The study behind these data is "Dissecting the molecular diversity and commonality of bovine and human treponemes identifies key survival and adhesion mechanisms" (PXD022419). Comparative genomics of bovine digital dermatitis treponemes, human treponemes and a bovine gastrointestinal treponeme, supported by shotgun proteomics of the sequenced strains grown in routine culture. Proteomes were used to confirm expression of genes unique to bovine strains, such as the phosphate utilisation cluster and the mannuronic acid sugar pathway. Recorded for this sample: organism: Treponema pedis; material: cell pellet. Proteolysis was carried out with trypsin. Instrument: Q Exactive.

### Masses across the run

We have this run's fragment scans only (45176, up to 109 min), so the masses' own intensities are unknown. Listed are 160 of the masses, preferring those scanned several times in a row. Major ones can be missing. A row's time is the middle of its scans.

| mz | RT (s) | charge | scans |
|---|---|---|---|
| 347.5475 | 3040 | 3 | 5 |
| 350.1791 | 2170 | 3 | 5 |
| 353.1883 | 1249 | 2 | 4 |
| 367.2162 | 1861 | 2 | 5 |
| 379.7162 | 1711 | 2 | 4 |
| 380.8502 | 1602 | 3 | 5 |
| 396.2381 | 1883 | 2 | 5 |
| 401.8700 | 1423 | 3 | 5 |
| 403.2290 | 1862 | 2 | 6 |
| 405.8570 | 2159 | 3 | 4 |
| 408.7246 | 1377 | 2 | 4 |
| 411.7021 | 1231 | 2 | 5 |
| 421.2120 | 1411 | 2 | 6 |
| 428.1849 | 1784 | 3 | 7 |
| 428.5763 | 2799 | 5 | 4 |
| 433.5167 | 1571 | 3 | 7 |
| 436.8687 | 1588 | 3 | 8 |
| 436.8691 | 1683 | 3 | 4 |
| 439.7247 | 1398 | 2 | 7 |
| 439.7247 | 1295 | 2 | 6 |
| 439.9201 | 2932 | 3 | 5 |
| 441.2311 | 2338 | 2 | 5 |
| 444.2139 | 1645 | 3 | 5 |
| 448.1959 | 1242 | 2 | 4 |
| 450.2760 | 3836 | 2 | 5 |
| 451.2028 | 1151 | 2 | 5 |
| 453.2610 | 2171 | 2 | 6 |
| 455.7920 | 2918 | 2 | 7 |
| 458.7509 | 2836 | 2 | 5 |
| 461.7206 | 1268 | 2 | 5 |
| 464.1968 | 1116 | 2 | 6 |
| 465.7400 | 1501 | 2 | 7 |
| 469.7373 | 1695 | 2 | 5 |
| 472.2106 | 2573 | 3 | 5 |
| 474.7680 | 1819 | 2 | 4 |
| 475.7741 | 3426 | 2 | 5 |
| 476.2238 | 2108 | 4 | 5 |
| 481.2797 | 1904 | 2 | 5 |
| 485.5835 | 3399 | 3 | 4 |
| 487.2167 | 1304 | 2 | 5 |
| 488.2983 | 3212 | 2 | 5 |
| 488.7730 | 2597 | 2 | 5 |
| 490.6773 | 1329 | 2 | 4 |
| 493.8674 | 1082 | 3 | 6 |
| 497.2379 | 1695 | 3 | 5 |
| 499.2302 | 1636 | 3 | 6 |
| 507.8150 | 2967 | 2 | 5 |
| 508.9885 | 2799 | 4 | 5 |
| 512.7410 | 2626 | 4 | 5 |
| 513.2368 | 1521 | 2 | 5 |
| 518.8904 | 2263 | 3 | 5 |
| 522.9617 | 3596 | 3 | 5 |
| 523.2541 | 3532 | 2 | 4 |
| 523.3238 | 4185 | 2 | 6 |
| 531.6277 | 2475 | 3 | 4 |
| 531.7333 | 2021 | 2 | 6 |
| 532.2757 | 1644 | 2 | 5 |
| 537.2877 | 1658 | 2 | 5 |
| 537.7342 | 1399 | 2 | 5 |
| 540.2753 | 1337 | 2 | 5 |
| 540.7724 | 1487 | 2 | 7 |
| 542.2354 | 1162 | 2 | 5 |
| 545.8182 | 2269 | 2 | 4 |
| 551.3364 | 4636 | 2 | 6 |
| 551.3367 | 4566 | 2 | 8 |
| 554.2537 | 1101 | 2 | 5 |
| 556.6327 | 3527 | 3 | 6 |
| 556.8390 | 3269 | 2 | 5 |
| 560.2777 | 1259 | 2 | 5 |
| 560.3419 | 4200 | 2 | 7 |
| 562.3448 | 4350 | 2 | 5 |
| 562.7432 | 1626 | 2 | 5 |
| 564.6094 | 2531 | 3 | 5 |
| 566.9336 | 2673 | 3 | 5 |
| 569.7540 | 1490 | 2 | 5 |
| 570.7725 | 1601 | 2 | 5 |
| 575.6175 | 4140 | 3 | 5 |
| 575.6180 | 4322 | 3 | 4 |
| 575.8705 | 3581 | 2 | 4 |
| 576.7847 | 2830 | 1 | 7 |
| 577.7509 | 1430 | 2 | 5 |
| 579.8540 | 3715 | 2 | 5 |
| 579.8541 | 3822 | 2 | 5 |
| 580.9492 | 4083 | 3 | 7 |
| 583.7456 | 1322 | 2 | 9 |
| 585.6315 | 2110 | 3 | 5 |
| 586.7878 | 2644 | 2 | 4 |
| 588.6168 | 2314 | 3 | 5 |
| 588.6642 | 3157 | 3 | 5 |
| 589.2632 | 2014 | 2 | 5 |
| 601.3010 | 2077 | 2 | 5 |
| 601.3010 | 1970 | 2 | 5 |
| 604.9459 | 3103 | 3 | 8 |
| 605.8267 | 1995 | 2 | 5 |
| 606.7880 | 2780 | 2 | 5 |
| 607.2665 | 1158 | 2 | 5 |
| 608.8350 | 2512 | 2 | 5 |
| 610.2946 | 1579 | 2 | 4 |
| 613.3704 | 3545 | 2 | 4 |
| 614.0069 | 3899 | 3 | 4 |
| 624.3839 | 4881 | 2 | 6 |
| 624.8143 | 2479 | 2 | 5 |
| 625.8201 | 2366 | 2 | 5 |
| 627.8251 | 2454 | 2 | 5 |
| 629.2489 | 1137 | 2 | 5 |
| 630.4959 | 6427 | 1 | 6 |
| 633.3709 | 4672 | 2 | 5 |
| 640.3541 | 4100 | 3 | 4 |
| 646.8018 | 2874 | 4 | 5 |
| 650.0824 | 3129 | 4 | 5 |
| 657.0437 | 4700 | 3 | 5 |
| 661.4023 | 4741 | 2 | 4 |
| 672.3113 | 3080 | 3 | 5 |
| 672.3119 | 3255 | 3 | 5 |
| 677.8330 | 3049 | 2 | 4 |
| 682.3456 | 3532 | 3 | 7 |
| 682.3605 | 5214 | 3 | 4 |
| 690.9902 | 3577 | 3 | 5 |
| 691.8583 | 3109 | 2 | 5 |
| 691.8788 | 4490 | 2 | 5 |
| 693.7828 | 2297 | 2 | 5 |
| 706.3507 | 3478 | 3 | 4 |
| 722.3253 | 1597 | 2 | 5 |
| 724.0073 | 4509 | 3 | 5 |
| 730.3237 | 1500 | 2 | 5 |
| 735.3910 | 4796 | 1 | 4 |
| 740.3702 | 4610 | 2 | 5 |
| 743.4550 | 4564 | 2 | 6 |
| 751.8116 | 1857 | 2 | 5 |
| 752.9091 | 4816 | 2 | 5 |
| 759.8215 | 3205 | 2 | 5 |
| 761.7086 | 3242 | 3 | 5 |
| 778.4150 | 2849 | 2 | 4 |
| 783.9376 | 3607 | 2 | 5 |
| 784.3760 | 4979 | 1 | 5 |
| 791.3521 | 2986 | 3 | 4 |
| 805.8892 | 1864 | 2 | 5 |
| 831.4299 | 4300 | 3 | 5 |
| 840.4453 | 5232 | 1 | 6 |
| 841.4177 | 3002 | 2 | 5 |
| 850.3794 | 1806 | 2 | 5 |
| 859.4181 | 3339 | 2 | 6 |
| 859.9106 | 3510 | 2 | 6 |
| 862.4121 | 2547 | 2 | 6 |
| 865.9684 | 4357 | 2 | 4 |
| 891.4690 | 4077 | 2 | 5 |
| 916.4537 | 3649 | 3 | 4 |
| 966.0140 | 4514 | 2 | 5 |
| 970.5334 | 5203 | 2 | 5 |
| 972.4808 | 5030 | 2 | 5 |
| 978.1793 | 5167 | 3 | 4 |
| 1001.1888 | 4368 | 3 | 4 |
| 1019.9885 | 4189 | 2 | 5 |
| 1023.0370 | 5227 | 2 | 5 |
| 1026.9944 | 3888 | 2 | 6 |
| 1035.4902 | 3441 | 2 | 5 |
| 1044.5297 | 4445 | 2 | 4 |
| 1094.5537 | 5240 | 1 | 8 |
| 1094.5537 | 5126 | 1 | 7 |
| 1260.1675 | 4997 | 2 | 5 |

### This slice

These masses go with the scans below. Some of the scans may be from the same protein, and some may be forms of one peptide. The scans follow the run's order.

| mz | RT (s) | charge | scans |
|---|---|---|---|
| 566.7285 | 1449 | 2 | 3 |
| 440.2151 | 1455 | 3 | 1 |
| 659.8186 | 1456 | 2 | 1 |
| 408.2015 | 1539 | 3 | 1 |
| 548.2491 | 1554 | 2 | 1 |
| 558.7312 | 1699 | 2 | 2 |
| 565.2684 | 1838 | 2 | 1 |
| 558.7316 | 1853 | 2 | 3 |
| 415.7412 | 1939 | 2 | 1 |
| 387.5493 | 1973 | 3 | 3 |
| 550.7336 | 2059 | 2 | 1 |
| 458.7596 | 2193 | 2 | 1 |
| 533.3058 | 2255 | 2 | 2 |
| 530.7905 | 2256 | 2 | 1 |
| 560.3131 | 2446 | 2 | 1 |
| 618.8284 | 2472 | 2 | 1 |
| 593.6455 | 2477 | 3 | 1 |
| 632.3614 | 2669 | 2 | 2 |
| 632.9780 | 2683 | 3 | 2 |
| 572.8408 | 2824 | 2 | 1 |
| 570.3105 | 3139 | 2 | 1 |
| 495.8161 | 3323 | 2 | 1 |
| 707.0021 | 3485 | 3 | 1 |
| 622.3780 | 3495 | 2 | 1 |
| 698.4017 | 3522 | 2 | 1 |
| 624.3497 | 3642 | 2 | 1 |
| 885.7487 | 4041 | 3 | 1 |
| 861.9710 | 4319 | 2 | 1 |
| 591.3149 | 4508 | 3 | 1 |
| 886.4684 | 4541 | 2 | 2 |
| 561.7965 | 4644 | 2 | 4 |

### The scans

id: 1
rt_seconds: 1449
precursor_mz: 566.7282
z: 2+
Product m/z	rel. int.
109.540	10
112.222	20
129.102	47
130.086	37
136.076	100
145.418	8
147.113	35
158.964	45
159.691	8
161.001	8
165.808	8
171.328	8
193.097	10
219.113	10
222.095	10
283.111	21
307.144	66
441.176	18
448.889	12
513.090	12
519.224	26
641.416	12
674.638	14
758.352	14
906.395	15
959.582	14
Peak annotations: 147.113 = y1 +K | 307.144 = y2 +C[Carbamidomethyl] | 519.224 = y4 +PD | 129.102 = y1-18 | 130.086 = y1-17 | 758.352 = y7-64 | 283.111 = a2 | 136.076 = Imm-Y
Peptide call: M[Oxidation]YGVM[Oxidation]PDC[Carbamidomethyl]K
Conf.: strong, 90%

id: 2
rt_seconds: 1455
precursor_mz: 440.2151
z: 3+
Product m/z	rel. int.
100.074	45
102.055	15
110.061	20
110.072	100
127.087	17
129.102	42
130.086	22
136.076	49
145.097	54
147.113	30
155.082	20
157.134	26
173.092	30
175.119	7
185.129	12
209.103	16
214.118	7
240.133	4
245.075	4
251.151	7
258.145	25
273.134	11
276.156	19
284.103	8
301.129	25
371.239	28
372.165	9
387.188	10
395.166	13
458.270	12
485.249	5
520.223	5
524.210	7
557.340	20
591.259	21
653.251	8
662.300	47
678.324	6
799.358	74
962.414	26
Peak annotations: 147.113 = y1 +K | 276.156 = y2 +E | 520.223 = y4 +DE | 591.259 = y5 +A | 662.300 = y6 +A | 799.358 = y7 +H | 962.414 = y8 +Y | 173.092 = b2 +AT | 129.102 = y1-18 | 130.086 = y1-17 | 258.145 = y2-18 | 387.188 = y3-18 | 155.082 = b2-18 | 145.097 = a2 | 157.134 = int(AL-28) | 185.129 = int(AL) | 209.103 = int(HA) | 245.075 = int(DE) | 273.134 = int(YH-28) | 301.129 = int(YH) | 372.165 = int(YHA) | 395.166 = int(HAAD) | 485.249 = int(ALYH) | 102.055 = Imm-E | 110.072 = Imm-H | 136.076 = Imm-Y
Peptide call: ATALYHAADEEK
Conf.: very strong, 99%

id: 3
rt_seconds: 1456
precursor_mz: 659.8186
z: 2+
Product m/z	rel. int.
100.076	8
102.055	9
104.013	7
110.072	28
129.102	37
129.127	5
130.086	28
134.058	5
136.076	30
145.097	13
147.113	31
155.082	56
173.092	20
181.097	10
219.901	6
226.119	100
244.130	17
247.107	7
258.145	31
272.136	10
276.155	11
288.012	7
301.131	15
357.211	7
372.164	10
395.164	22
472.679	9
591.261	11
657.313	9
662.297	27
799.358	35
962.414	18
The same neutral mass as scan 2, at another charge and at about the same time. Recurring here: that scan's b2, y1, y2, y5, y6, y7 and y8.
Peak annotations: 147.113 = y1 +K | 276.155 = y2 +E | 591.261 = y5 +ADE | 662.297 = y6 +A | 799.358 = y7 +H | 962.414 = y8 +Y | 173.092 = b2 +AT | 244.130 = b3 +A | 357.211 = b4 +L | 129.102 = y1-18 | 130.086 = y1-17 | 258.145 = y2-18 | 155.082 = b2-18 | 226.119 = b3-18 | 145.097 = a2 | 301.131 = int(YH) | 372.164 = int(YHA) | 395.164 = int(HAAD) | 102.055 = Imm-E | 110.072 = Imm-H | 136.076 = Imm-Y
Peptide call: ATALYHAADEEK
Conf.: very strong, 99%

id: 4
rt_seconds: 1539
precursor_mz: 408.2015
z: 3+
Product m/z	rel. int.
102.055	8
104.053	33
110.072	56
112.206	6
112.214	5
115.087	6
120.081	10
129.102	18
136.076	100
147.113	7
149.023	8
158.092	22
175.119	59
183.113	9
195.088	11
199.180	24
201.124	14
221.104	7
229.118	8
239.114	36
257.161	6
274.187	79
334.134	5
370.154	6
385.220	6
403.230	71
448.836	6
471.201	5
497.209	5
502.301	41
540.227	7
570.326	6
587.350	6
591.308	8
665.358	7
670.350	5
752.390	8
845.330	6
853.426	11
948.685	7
Peak annotations: 175.119 = y1 +R | 274.187 = y2 +V | 403.230 = y3 +E | 502.301 = y4 +V | 665.358 = y5 +Y | 752.390 = y6 +S | 370.154 = b3 +MTH | 471.201 = b4 +T | 158.092 = y1-17 | 257.161 = y2-17 | 385.220 = y3-18 | 540.227 = b5-18 | 201.124 = int(VE-28) | 221.104 = int(TH-18) | 229.118 = int(VE) | 239.114 = int(TH) | 102.055 = Imm-E | 104.053 = Imm-M | 110.072 = Imm-H | 136.076 = Imm-Y
Peptide call: MTHTSYVEVR
Conf.: very strong, 99%

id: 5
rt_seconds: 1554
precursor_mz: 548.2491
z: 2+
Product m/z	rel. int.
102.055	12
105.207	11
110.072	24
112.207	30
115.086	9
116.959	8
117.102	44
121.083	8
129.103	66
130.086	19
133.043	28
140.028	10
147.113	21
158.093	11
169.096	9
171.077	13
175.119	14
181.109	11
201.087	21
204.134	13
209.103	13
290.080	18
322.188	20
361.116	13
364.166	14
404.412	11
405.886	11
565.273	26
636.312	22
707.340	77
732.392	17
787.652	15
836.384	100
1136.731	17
Peak annotations: 175.119 = y1 +R | 322.188 = y2 +F | 565.273 = y4 +EN | 636.312 = y5 +A | 836.384 = y7 +EA | 158.093 = y1-17 | 361.116 = int(C[Carbamidomethyl]EA) | 102.055 = Imm-E | 133.043 = Imm-C(cam)
Peptide call: VC[Carbamidomethyl]EAAENFR
Conf.: very strong, 99%

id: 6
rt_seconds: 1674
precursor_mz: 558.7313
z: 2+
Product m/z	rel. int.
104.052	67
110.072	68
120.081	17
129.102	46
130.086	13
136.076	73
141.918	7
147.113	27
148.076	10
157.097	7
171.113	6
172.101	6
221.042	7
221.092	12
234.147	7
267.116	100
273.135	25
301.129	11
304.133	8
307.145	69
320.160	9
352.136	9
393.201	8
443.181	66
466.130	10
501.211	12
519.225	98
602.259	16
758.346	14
Compared with scan 1, this peptide measures about 15.99 Da lighter. The peaks in common include that scan's y1, y2 and y4.
Peak annotations: 147.113 = y1 +K | 307.145 = y2 +C[Carbamidomethyl] | 519.225 = y4 +PD | 352.136 = b3 +MYG | 129.102 = y1-18 | 130.086 = y1-17 | 501.211 = y4-18 | 602.259 = y5-64 | 758.346 = y7-64 | 267.116 = a2 | 157.097 = int(GV) | 221.092 = int(YG) | 304.133 = int(GVM[Oxidation]) | 320.160 = int(YGV) | 104.052 = Imm-M | 136.076 = Imm-Y
Peptide call: MYGVM[Oxidation]PDC[Carbamidomethyl]K
Conf.: weak, 60%
Alternatives: M[Oxidation]YGVMPDC[Carbamidomethyl]K, very weak, 35%
Too few site-determining ions to place the modification firmly.

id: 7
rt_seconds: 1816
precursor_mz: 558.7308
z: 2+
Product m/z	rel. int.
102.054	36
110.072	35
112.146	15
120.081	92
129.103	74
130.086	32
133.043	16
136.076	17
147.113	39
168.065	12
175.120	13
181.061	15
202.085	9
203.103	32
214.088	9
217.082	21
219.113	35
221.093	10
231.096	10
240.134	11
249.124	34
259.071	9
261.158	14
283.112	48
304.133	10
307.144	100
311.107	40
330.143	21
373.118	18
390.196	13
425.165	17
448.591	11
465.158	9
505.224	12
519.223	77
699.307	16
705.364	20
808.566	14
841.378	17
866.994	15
Relative to scan 1, this peptide measures about 15.99 Da lighter. The peaks in common include scan 1's y1, y2 and y4.
Peak annotations: 147.113 = y1 +K | 307.144 = y2 +C[Carbamidomethyl] | 519.223 = y4 +PD | 311.107 = b2 +M[Oxidation]Y | 129.103 = y1-18 | 130.086 = y1-17 | 283.112 = a2 | 373.118 = int(PDC[Carbamidomethyl]) | 133.043 = Imm-C(cam) | 136.076 = Imm-Y
Peptide call: M[Oxidation]YGVMPDC[Carbamidomethyl]K
Conf.: strong, 95%

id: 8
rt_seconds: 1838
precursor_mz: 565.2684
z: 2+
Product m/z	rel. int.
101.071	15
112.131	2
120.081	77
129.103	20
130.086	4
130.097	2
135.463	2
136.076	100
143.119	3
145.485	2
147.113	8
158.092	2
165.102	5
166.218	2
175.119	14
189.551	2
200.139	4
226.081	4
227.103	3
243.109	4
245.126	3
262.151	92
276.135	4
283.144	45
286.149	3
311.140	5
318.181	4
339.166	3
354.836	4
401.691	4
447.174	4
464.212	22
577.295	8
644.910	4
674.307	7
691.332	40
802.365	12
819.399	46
Peak annotations: 175.119 = y1 +R | 262.151 = y2 +S | 464.212 = y4 +SD | 577.295 = y5 +I | 691.332 = y6 +N | 819.399 = y7 +Q | 311.140 = b2 +YF | 158.092 = y1-17 | 245.126 = y2-17 | 674.307 = y6-17 | 802.365 = y7-17 | 401.691 = y7-17^2+ | 283.144 = a2 | 243.109 = int(QN) | 276.135 = int(FQ) | 101.071 = Imm-Q | 120.081 = Imm-F | 136.076 = Imm-Y
Peptide call: YFQNISDSR
Conf.: very strong, 99%

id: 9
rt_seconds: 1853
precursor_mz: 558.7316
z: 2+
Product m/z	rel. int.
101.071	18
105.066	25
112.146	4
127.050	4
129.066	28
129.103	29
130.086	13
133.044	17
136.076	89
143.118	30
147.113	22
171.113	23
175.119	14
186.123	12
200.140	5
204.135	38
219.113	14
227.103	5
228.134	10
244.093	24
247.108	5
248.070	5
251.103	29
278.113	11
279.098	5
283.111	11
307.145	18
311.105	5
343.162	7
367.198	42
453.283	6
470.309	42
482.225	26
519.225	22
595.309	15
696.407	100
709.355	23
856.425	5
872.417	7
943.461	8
Same precursor as scan 7. Shared peaks include that scan's b2, y1, y2 and y4.
Peak annotations: 147.113 = y1 +K | 307.145 = y2 +C[Carbamidomethyl] | 519.225 = y4 +PD | 311.105 = b2 +M[Oxidation]Y | 129.103 = y1-18 | 130.086 = y1-17 | 247.108 = b2-64 | 283.111 = a2 | 133.044 = Imm-C(cam) | 136.076 = Imm-Y
Peptide call: M[Oxidation]YGVMPDC[Carbamidomethyl]K
Conf.: strong, 90%
Alternatives: MYGVM[Oxidation]PDC[Carbamidomethyl]K, very weak, 5%
Too few site-determining ions to place the modification firmly.
Further peaks fit a co-eluting peptide: AGDYNLDYGK, charge 2, m/z 558.26; its peaks: 129.066 = b2 | 204.135 = y2 | 244.093 = b3 | 367.198 = y3 | 482.225 = y4 | 595.309 = y5 | 709.355 = y6 | 872.417 = y7

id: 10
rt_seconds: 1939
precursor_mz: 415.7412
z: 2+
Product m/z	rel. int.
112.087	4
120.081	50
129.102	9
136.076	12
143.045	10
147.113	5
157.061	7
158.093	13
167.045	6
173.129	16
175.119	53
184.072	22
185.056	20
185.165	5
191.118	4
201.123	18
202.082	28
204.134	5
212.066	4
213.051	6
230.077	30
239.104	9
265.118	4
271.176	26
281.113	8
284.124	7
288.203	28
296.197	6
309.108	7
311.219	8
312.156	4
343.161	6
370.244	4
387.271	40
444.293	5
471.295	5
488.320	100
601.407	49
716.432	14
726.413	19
Peak annotations: 175.119 = y1 +R | 288.203 = y2 +L | 387.271 = y3 +V | 488.320 = y4 +T | 601.407 = y5 +L | 716.432 = y6 +D | 230.077 = b2 +ND | 343.161 = b3 +L | 158.093 = y1-17 | 271.176 = y2-17 | 370.244 = y3-17 | 471.295 = y4-17 | 212.066 = b2-18 | 213.051 = b2-17 | 202.082 = a2 | 173.129 = int(TV-28) | 201.123 = int(TV) | 112.087 = Imm-R-17
Peptide call: NDLTVLR
Conf.: very strong, 99%

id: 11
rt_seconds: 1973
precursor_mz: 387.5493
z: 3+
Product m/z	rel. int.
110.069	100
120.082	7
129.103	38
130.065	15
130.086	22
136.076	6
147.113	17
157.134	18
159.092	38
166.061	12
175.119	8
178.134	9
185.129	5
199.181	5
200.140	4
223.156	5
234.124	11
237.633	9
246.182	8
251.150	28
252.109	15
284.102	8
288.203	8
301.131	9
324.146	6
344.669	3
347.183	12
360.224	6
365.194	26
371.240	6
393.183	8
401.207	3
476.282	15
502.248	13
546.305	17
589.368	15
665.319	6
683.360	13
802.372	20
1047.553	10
Peak annotations: 147.113 = y1 +K | 246.182 = y2 +V | 360.224 = y3 +N | 546.305 = y4 +W | 683.360 = y5 +H | 1047.553 = y8 +HNL | 251.150 = b2 +LH | 365.194 = b3 +N | 401.207 = b6^2+ +LHW | 129.103 = y1-18 | 130.086 = y1-17 | 347.183 = b3-18 | 223.156 = a2 | 252.109 = int(HN) | 301.131 = int(WN) | 324.146 = int(HW) | 159.092 = Imm-W
Peptide call: LHNLHWNVK
Conf.: very strong, 99%

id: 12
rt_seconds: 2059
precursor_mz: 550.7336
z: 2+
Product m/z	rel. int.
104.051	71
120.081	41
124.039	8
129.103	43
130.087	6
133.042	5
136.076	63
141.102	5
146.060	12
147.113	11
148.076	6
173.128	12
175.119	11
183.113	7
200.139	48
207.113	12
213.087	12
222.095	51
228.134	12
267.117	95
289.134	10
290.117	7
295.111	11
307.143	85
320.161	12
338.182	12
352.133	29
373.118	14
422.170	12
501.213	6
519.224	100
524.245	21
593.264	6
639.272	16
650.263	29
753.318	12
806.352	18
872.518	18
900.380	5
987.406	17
Against scan 7, the neutral mass is about 15.99 Da lighter. The peaks in common include scan 7's y1, y2 and y4. Shifted by that mass: that scan's b2 to 295.111.
Peak annotations: 147.113 = y1 +K | 307.143 = y2 +C[Carbamidomethyl] | 422.170 = y3 +D | 519.224 = y4 +P | 650.263 = y5 +M | 806.352 = y7 +GV | 295.111 = b2 +MY | 352.133 = b3 +G | 129.103 = y1-18 | 130.087 = y1-17 | 289.134 = y2-18 | 290.117 = y2-17 | 501.213 = y4-18 | 267.117 = a2 | 213.087 = int(PD) | 320.161 = int(YGV) | 373.118 = int(PDC[Carbamidomethyl]) | 104.051 = Imm-M | 133.042 = Imm-C(cam) | 136.076 = Imm-Y
Peptide call: MYGVMPDC[Carbamidomethyl]K
Conf.: very strong, 99%

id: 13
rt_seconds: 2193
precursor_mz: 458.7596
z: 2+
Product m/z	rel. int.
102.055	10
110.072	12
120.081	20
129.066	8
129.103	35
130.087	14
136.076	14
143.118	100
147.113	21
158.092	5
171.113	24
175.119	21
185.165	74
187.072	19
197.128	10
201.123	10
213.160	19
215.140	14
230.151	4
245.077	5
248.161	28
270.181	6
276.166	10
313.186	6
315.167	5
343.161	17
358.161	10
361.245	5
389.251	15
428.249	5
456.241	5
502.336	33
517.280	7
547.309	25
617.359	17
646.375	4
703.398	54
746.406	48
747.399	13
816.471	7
Peak annotations: 175.119 = y1 +R | 276.166 = y2 +T | 389.251 = y3 +L | 502.336 = y4 +I | 617.359 = y5 +D | 746.406 = y6 +E | 171.113 = b2 +AV | 158.092 = y1-17 | 143.118 = a2 | 358.161 = int(EDI) | 102.055 = Imm-E
Peptide call: AVEDILTR
Conf.: very strong, 99%
Further peaks fit a co-eluting peptide: VLGVGEITK, charge 2, m/z 458.28; its peaks: 147.113 = y1 | 213.160 = b2 | 248.161 = y2 | 270.181 = b3 | 361.245 = y3 | 547.309 = y5 | 646.375 = y6 | 703.398 = y7

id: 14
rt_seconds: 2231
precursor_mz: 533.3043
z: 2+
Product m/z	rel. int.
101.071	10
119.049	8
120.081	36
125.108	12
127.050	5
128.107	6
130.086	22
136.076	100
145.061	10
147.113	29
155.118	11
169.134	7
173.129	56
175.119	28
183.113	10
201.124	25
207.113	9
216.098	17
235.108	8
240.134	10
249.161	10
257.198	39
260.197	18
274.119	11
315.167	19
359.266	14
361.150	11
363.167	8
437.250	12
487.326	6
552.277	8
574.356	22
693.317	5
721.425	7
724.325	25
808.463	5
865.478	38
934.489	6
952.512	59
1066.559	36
Peak annotations: 147.113 = y1 +K | 260.197 = y2 +I | 359.266 = y3 +V | 487.326 = y4 +Q | 574.356 = y5 +S | 721.425 = y6 +F | 808.463 = y7 +S | 865.478 = y8 +G | 952.512 = y9 +S | 201.124 = b2 +LS | 130.086 = y1-17 | 183.113 = b2-18 | 240.134 = b3-18 | 173.129 = a2 | 127.050 = int(SG-18) | 145.061 = int(SG) | 207.113 = int(SF-28) | 216.098 = int(SQ) | 235.108 = int(SF) | 315.167 = int(SQV) | 363.167 = int(FSQ) | 101.071 = Imm-Q | 120.081 = Imm-F
Peptide call: LSGSFSQVIK
Conf.: very strong, 99%

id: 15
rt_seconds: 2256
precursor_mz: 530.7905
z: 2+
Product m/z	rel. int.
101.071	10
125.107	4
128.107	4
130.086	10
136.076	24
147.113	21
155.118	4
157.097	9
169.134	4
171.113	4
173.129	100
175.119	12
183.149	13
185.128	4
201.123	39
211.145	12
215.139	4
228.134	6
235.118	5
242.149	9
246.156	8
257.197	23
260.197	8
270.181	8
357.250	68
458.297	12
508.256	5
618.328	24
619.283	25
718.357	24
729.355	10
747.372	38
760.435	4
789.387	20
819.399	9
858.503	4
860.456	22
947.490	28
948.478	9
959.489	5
Peak annotations: 147.113 = y1 +K | 260.197 = y2 +L | 357.250 = y3 +P | 458.297 = y4 +T | 618.328 = y5 +C[Carbamidomethyl] | 747.372 = y6 +E | 860.456 = y7 +I | 947.490 = y8 +S | 201.123 = b2 +LS | 130.086 = y1-17 | 729.355 = y6-18 | 173.129 = a2 | 183.149 = int(PL-28) | 211.145 = int(PL)
Peptide call: LSIEC[Carbamidomethyl]TPLK
Conf.: very strong, 99%

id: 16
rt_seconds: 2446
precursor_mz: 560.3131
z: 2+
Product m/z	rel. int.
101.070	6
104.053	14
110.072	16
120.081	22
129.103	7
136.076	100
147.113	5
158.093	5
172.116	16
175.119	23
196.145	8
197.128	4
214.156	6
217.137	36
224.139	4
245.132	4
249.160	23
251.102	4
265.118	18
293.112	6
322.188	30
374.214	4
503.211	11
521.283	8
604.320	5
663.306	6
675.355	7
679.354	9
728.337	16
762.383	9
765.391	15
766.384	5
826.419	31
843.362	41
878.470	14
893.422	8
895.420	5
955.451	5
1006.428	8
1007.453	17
Peak annotations: 175.119 = y1 +R | 765.391 = y6 | 878.470 = y7 +I | 158.093 = y1-17 | 224.139 = b2-18 | 101.070 = a1 | 214.156 = a2 | 136.076 = Imm-Y
Peptide call: QLIGLQYER
Conf.: strong, 90%

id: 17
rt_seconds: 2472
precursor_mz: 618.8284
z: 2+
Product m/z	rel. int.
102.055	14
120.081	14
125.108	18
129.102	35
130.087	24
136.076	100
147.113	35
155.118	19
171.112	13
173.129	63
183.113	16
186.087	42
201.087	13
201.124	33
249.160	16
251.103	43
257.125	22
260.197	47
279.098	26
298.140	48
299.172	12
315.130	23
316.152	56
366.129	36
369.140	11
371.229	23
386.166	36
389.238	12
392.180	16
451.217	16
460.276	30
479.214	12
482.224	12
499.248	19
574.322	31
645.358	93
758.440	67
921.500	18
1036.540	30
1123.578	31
Peak annotations: 147.113 = y1 +K | 260.197 = y2 +I | 389.238 = y3 +E | 460.276 = y4 +A | 574.322 = y5 +N | 645.358 = y6 +A | 758.440 = y7 +L | 921.500 = y8 +Y | 1036.540 = y9 +D | 1123.578 = y10 +S | 201.124 = b2 +LS | 316.152 = b3 +D | 479.214 = b4 +Y | 129.102 = y1-18 | 130.087 = y1-17 | 371.229 = y3-18 | 183.113 = b2-18 | 298.140 = b3-18 | 173.129 = a2 | 451.217 = a4 | 186.087 = int(AN) | 201.087 = int(AE) | 251.103 = int(DY-28) | 257.125 = int(ANA) | 279.098 = int(DY) | 299.172 = int(LAN) | 315.130 = int(NAE) | 366.129 = int(SDY) | 386.166 = int(ANAE) | 392.180 = int(DYL) | 102.055 = Imm-E | 136.076 = Imm-Y
Peptide call: LSDYLANAEIK
Conf.: very strong, 99%

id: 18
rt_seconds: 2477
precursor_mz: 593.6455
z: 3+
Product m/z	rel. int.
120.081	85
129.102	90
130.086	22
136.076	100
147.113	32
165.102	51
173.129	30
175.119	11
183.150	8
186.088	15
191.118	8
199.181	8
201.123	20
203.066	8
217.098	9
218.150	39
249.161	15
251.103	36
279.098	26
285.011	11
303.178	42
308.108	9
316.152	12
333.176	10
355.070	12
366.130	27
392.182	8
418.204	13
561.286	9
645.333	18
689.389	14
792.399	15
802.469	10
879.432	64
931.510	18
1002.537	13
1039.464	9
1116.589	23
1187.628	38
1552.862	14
Compared with scan 17, the neutral mass is about 542.27 Da heavier. Recurring here: scan 17's b2, b3 and y1. Shifted by that mass: that scan's y2 to 802.469 (y7 here), y3 to 931.510 (y8 here), y4 to 1002.537 (y9 here), y5 to 1116.589 (y10 here), y6 to 1187.628 (y11 here).
Peak annotations: 147.113 = y1 +K | 218.150 = y2 +A | 333.176 = y3 +D | 561.286 = y5 +EV | 689.389 = y6 +K | 802.469 = y7 +I | 931.510 = y8 +E | 1002.537 = y9 +A | 1116.589 = y10 +N | 1187.628 = y11 +A | 201.123 = b2 +LS | 316.152 = b3 +D | 129.102 = y1-18 | 130.086 = y1-17 | 173.129 = a2 | 186.088 = int(AN) | 203.066 = int(SD) | 251.103 = int(DY-28) | 279.098 = int(DY) | 366.130 = int(SDY) | 392.182 = int(DYL) | 136.076 = Imm-Y
Peptide call: LSDYLANAEIKEVDAK
Conf.: very strong, 99%
Further peaks fit a co-eluting peptide: FC[Carbamidomethyl]SFNIDGAR, charge 2, m/z 593.77; its peaks: 175.119 = y1 | 303.178 = y3 | 308.108 = b2 | 418.204 = y4 | 645.333 = y6 | 792.399 = y7 | 879.432 = y8 | 1039.464 = y9

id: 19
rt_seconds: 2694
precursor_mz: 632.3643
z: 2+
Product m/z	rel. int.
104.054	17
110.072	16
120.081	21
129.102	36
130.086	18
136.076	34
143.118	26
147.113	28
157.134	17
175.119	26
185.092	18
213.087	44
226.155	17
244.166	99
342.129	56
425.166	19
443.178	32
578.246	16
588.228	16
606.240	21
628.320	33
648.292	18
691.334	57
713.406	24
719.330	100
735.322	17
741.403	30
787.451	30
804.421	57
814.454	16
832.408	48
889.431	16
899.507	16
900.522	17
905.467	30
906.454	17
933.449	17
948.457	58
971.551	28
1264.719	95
Peak annotations: no assignments
Peptide call: unknown

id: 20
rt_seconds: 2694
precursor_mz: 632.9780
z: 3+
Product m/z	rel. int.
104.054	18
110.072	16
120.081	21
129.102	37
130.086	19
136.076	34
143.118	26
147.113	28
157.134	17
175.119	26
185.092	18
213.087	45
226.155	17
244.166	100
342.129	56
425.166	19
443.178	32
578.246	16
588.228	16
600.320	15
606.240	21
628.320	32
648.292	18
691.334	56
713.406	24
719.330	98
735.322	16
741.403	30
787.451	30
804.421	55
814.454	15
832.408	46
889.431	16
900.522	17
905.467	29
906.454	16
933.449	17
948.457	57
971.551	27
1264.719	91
Peak annotations: no assignments
Peptide call: no peptide assigned

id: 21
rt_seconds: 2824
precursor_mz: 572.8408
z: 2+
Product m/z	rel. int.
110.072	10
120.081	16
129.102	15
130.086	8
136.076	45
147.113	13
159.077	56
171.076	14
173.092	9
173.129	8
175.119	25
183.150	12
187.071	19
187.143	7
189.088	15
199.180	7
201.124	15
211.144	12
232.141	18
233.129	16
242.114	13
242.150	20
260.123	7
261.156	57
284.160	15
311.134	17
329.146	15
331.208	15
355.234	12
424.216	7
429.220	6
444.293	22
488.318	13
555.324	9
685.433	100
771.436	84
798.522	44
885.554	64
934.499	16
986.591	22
Peak annotations: 175.119 = y1 +R | 232.141 = y2 +G | 331.208 = y3 +V | 444.293 = y4 +I | 685.433 = y6 +IQ | 798.522 = y7 +L | 885.554 = y8 +S | 986.591 = y9 +T | 159.077 = b2 +SA | 260.123 = b3 +T | 242.114 = b3-18 | 329.146 = b4-18 | 555.324 = b6-18 | 171.076 = int(TS-18) | 173.092 = int(AT) | 173.129 = int(SL-28) | 189.088 = int(TS) | 201.124 = int(SL) | 242.150 = int(IQ) | 355.234 = int(LIQ)
Peptide call: SATSLIQIVGR
Conf.: very strong, 99%

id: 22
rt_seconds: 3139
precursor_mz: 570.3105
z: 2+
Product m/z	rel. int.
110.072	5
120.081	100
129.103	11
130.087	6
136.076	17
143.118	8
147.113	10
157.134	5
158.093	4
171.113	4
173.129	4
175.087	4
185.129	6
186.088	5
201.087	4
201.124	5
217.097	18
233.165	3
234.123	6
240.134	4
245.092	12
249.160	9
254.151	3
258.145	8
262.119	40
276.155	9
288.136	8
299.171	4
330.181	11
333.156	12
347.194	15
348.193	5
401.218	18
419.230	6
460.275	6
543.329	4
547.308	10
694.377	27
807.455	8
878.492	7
Peak annotations: 147.113 = y1 +K | 276.155 = y2 +E | 347.194 = y3 +A | 460.275 = y4 +L | 547.308 = y5 +S | 694.377 = y6 +F | 807.455 = y7 +I | 878.492 = y8 +A | 262.119 = b2 +FN | 333.156 = b3 +A | 129.103 = y1-18 | 130.087 = y1-17 | 258.145 = y2-18 | 245.092 = b2-17 | 234.123 = a2 | 157.134 = int(AI-28) | 158.093 = int(NA-28) | 173.129 = int(SL-28) | 185.129 = int(AI) | 186.088 = int(NA) | 201.087 = int(AE) | 201.124 = int(SL) | 299.171 = int(NAI) | 330.181 = int(IFS-18) | 348.193 = int(IFS) | 419.230 = int(AIFS) | 120.081 = Imm-F
Peptide call: FNAIFSLAEK
Conf.: very strong, 99%

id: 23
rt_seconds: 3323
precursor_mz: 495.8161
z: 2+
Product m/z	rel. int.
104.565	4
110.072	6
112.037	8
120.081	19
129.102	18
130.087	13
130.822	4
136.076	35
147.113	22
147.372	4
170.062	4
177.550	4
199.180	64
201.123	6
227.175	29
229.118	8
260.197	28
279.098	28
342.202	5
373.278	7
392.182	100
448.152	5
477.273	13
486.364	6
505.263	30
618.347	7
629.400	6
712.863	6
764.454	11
Peak annotations: 147.113 = y1 +K | 260.197 = y2 +I | 373.278 = y3 +I | 486.364 = y4 +L | 764.454 = y6 +YD | 227.175 = b2 +IL | 505.263 = b4 +YD | 618.347 = b5 +L | 129.102 = y1-18 | 130.087 = y1-17 | 199.180 = a2 | 477.273 = a4 | 201.123 = int(DL-28) | 229.118 = int(DL) | 279.098 = int(YD) | 342.202 = int(DLI) | 392.182 = int(LYD) | 136.076 = Imm-Y
Peptide call: ILYDLIIK
Conf.: very strong, 99%

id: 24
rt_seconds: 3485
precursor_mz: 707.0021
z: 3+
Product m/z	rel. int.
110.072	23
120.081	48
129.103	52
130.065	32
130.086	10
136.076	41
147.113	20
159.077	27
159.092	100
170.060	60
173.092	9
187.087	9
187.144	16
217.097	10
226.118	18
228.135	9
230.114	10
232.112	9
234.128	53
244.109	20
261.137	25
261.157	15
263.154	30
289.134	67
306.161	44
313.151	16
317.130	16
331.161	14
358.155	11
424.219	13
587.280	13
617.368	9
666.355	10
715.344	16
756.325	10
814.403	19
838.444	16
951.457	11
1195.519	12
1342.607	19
Peak annotations: 147.113 = y1 +K | 261.157 = y2 +N | 424.219 = y3 +Y | 587.280 = y4 +Y | 715.344 = y5 +Q | 814.403 = y6 +V | 951.457 = y7 +H | 1195.519 = y9 +DE | 1342.607 = y10 +F | 129.103 = y1-18 | 130.086 = y1-17 | 306.161 = a2 | 159.077 = int(SA) | 173.092 = int(AT) | 228.135 = int(VQ) | 230.114 = int(SAA) | 331.161 = int(SAAT) | 110.072 = Imm-H | 120.081 = Imm-F | 136.076 = Imm-Y | 159.092 = Imm-W
Peptide call: WFSAATLFDEHVQYYNK
Conf.: very strong, 99%

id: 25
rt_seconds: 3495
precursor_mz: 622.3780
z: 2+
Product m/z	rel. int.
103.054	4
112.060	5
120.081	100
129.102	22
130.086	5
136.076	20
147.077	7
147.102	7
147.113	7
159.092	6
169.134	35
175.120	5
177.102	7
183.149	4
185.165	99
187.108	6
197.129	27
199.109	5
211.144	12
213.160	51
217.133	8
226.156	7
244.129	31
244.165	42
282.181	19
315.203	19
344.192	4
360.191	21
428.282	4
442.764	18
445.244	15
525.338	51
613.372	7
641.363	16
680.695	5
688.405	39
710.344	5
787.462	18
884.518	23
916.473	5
Peak annotations: 147.113 = y1 +K | 244.165 = y2 +P | 315.203 = y3 +A | 428.282 = y4 +L | 525.338 = y5 +P | 688.405 = y6 +Y | 787.462 = y7 +V | 884.518 = y8 +P | 442.764 = y8^2+ | 213.160 = b2 +VI | 129.102 = y1-18 | 130.086 = y1-17 | 226.156 = y2-18 | 185.165 = a2 | 613.372 = p-18^2+ | 169.134 = int(PV-28) | 183.149 = int(PL-28) | 197.129 = int(PV) | 211.144 = int(PL) | 282.181 = int(PLA) | 360.191 = int(PVY) | 445.244 = int(YPLA) | 641.363 = int(PVYPLA) | 120.081 = Imm-F | 136.076 = Imm-Y
Peptide call: VIFPVYPLAPK
Conf.: very strong, 99%

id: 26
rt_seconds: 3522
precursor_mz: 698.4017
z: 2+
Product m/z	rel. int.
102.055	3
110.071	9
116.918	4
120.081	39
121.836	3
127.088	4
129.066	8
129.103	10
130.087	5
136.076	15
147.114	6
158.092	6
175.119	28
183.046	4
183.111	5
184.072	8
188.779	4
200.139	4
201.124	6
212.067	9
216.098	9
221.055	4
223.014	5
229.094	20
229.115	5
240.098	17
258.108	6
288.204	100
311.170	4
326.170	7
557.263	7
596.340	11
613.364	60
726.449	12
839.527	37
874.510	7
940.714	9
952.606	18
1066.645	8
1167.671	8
Peak annotations: 175.119 = y1 +R | 288.204 = y2 +I | 613.364 = y5 +PLD | 726.449 = y6 +I | 839.527 = y7 +L | 952.606 = y8 +L | 1066.645 = y9 +N | 229.094 = b2 +NN | 557.263 = b5 +TNL | 158.092 = y1-17 | 596.340 = y5-17 | 212.067 = b2-17 | 201.124 = int(LD-28) | 216.098 = int(NT) | 229.115 = int(LD) | 326.170 = int(PLD)
Peptide call: NNTNLLIPLDIR
Conf.: very strong, 99%

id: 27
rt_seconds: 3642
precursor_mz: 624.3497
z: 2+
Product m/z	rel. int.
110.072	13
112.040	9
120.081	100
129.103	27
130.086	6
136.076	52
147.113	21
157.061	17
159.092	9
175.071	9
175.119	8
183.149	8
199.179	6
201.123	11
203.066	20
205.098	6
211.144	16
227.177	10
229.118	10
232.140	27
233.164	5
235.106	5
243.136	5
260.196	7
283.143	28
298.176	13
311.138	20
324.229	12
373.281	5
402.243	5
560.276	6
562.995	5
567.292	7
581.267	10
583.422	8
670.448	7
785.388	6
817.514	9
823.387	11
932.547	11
Peak annotations: 147.113 = y1 +K | 260.196 = y2 +L | 373.281 = y3 +I | 583.422 = y5 +PL | 670.448 = y6 +S | 817.514 = y7 +F | 932.547 = y8 +D | 203.066 = b2 +SD | 129.103 = y1-18 | 130.086 = y1-17 | 175.071 = a2 | 298.176 = int(SPL) | 324.229 = int(PLI) | 120.081 = Imm-F
Peptide call: SDIDFSPLILK
Conf.: very strong, 99%

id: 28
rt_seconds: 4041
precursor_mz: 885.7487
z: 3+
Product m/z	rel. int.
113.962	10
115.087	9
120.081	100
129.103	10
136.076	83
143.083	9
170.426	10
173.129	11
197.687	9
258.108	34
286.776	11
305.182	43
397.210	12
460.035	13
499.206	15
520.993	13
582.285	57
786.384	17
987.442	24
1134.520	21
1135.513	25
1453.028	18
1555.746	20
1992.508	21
Peak annotations: no assignments
Peptide call: not identified

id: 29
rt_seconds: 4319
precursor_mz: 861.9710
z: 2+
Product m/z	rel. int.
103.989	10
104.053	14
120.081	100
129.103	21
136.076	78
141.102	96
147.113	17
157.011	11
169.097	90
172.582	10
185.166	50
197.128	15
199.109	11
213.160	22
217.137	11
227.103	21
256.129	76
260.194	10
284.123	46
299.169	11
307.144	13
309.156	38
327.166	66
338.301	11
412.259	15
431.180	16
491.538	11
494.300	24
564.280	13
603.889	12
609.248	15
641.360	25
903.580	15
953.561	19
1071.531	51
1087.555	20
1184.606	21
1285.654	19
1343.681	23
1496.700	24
Peak annotations: 147.113 = y1 +K | 260.194 = y2 +I | 494.300 = y4 +SF | 641.360 = y5 +F | 1071.531 = y9 | 1184.606 = y10 +L | 213.160 = b2 +IV | 129.103 = y1-18 | 185.166 = a2 | 256.129 = int(PAS) | 327.166 = int(PASA) | 120.081 = Imm-F
Peptide call: IVPASALSDEVFSFIK
Conf.: strong, 90%

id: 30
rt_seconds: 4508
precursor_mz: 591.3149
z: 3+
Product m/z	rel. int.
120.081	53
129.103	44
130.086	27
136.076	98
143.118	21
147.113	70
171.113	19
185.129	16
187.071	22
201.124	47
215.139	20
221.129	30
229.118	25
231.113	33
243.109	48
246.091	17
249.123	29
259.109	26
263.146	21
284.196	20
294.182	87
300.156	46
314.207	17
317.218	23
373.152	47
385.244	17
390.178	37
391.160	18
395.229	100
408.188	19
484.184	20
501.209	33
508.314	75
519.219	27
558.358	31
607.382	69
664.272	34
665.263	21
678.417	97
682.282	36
Peak annotations: 147.113 = y1 +K | 294.182 = y2 +F | 395.229 = y3 +T | 508.314 = y4 +I | 607.382 = y5 +V | 678.417 = y6 +A | 391.160 = b3 +EFN | 519.219 = b4 +Q | 682.282 = b5 +Y | 129.103 = y1-18 | 130.086 = y1-17 | 259.109 = b2-18 | 373.152 = b3-18 | 501.209 = b4-18 | 664.272 = b5-18 | 665.263 = b5-17 | 249.123 = a2 | 143.118 = int(AV-28) | 171.113 = int(AV) | 185.129 = int(LA) | 187.071 = int(AD) | 201.124 = int(DL-28) | 215.139 = int(IT) | 229.118 = int(DL) | 243.109 = int(NQ) | 284.196 = int(LAV) | 300.156 = int(LAD) | 314.207 = int(VIT) | 385.244 = int(AVIT) | 390.178 = int(FNQ) | 120.081 = Imm-F | 136.076 = Imm-Y
Peptide call: EFNQYLADLAVITFK
Conf.: very strong, 99%

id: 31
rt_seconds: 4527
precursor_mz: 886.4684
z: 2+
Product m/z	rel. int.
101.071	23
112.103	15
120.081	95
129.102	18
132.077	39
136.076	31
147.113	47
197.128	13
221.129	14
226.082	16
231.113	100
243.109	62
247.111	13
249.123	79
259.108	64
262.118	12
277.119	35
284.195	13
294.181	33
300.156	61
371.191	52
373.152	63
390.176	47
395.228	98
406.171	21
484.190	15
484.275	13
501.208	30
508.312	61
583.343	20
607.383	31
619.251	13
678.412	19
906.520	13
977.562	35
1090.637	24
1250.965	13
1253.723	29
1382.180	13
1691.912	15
Same neutral mass as scan 30, at another charge and at about the same time. Recurring here: that scan's y1, y2, y3, y4, y5 and y6.
Peak annotations: 147.113 = y1 +K | 294.181 = y2 +F | 395.228 = y3 +T | 508.312 = y4 +I | 607.383 = y5 +V | 678.412 = y6 +A | 906.520 = y8 +DL | 977.562 = y9 +A | 1090.637 = y10 +L | 1253.723 = y11 +Y | 277.119 = b2 +EF | 129.102 = y1-18 | 259.108 = b2-18 | 373.152 = b3-18 | 501.208 = b4-18 | 249.123 = a2 | 243.109 = int(NQ) | 262.118 = int(FN) | 284.195 = int(LAV) | 300.156 = int(LAD) | 371.191 = int(ADLA) | 390.176 = int(FNQ) | 406.171 = int(NQY) | 101.071 = Imm-Q | 120.081 = Imm-F | 136.076 = Imm-Y
Peptide call: EFNQYLADLAVITFK
Conf.: very strong, 99%

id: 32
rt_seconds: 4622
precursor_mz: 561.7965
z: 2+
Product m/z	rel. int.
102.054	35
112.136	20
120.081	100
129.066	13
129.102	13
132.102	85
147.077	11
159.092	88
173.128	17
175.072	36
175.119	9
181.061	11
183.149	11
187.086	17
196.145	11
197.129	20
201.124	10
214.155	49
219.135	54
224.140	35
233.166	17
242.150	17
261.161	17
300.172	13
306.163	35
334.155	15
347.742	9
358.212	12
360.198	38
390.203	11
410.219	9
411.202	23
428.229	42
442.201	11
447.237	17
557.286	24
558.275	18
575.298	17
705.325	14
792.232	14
Peak annotations: 132.102 = y1 +L | 219.135 = y2 +S | 306.163 = y3 +S | 242.150 = b2 +QL | 428.229 = b3 +W | 575.298 = b4 +F | 201.124 = y2-18 | 224.140 = b2-18 | 410.219 = b3-18 | 411.202 = b3-17 | 557.286 = b4-18 | 558.275 = b4-17 | 214.155 = a2 | 147.077 = int(SS-28) | 175.072 = int(SS) | 233.166 = int(FI-28) | 261.161 = int(FI) | 300.172 = int(LW) | 334.155 = int(WF) | 390.203 = int(FIE) | 447.237 = int(LWF) | 102.054 = Imm-E | 120.081 = Imm-F | 159.092 = Imm-W
Peptide call: QLWFIESSL
Conf.: very strong, 99%

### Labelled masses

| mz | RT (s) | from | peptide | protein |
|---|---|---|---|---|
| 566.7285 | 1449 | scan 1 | M[Oxidation]YGVM[Oxidation]PDC[Carbamidomethyl]K | Neutrophil-activating protein A (S5ZTE7) |
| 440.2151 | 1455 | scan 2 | ATALYHAADEEK | Neutrophil-activating protein A (S5ZTE7) |
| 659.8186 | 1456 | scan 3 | ATALYHAADEEK | Neutrophil-activating protein A (S5ZTE7) |
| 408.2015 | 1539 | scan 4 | MTHTSYVEVR | Thioesterase (S5ZQS2) |
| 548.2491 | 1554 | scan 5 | VC[Carbamidomethyl]EAAENFR | diguanylate cyclase (S6A9B0) |
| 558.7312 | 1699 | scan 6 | MYGVM[Oxidation]PDC[Carbamidomethyl]K (site uncertain) | Neutrophil-activating protein A (S5ZTE7) |
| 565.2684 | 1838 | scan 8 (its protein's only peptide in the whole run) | YFQNISDSR | a variant or close relative of Uncharacterized protein (A0AA87TEA3) (rests on one peptide) |
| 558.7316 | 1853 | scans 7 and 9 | M[Oxidation]YGVMPDC[Carbamidomethyl]K | Neutrophil-activating protein A (S5ZTE7) |
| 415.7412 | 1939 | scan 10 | NDLTVLR | Neutrophil-activating protein A (S5ZTE7) |
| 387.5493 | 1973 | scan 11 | LHNLHWNVK | Neutrophil-activating protein A (S5ZTE7) |
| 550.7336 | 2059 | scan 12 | MYGVMPDC[Carbamidomethyl]K | Neutrophil-activating protein A (S5ZTE7) |
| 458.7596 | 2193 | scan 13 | AVEDILTR | uvrB |
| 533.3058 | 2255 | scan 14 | LSGSFSQVIK | Thioesterase (S5ZQS2) |
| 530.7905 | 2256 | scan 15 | LSIEC[Carbamidomethyl]TPLK | Thioesterase (S5ZQS2) |
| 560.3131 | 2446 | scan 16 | QLIGLQYER | uvrB |
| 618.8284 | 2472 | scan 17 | LSDYLANAEIK | Neutrophil-activating protein A (S5ZTE7) |
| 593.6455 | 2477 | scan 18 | LSDYLANAEIKEVDAK | Neutrophil-activating protein A (S5ZTE7) |
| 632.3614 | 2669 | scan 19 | unknown | - |
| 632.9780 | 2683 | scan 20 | unknown | - |
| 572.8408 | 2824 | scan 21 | SATSLIQIVGR | uvrB |
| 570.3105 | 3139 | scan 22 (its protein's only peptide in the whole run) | FNAIFSLAEK | Methyl-accepting chemotaxis protein (S6A413) (rests on one peptide) |
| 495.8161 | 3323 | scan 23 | ILYDLIIK | diguanylate cyclase (S6A9B0) |
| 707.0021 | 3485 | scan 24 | WFSAATLFDEHVQYYNK | Neutrophil-activating protein A (S5ZTE7) |
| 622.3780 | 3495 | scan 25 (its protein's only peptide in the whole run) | VIFPVYPLAPK | copY (rests on one peptide) |
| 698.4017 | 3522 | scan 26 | NNTNLLIPLDIR | diguanylate cyclase (S6A9B0) |
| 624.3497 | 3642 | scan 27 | SDIDFSPLILK | diguanylate cyclase (S6A9B0) |
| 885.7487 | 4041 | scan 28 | unknown | - |
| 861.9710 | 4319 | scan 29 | IVPASALSDEVFSFIK | diguanylate cyclase (S6A9B0) |
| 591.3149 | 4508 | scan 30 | EFNQYLADLAVITFK | Neutrophil-activating protein A (S5ZTE7) |
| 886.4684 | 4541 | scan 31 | EFNQYLADLAVITFK | Neutrophil-activating protein A (S5ZTE7) |
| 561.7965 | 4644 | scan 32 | QLWFIESSL | Neutrophil-activating protein A (S5ZTE7) |

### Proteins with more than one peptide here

- Scans 1, 2, 3, 6, 7, 9, 10, 11, 12, 17, 18, 24, 30, 31 and 32: 9 peptides of Neutrophil-activating protein A (TPE_0924, S5ZTE7, Treponema pedis). These scans cover residues 6-29, 60-84, 97-103 and 106-143 of its 143 residues.
- Scans 4, 14 and 15: 3 peptides of Thioesterase (TPE_2535, S5ZQS2, Treponema pedis). These scans cover residues 17-26, 89-97 and 101-110 of its 147 residues.
- Scans 5, 23, 26, 27 and 29: 5 peptides of diguanylate cyclase (TPE_2787, S6A9B0, Treponema pedis). These scans cover residues 40-55, 1122-1132, 1176-1187, 1357-1364 and 1536-1544 of its 1775 residues.
- Scans 13, 16 and 21: 3 peptides of UvrABC system protein B (uvrB, S5ZWQ8, Treponema pedis). These scans cover residues 174-182, 528-538 and 589-596 of its 662 residues.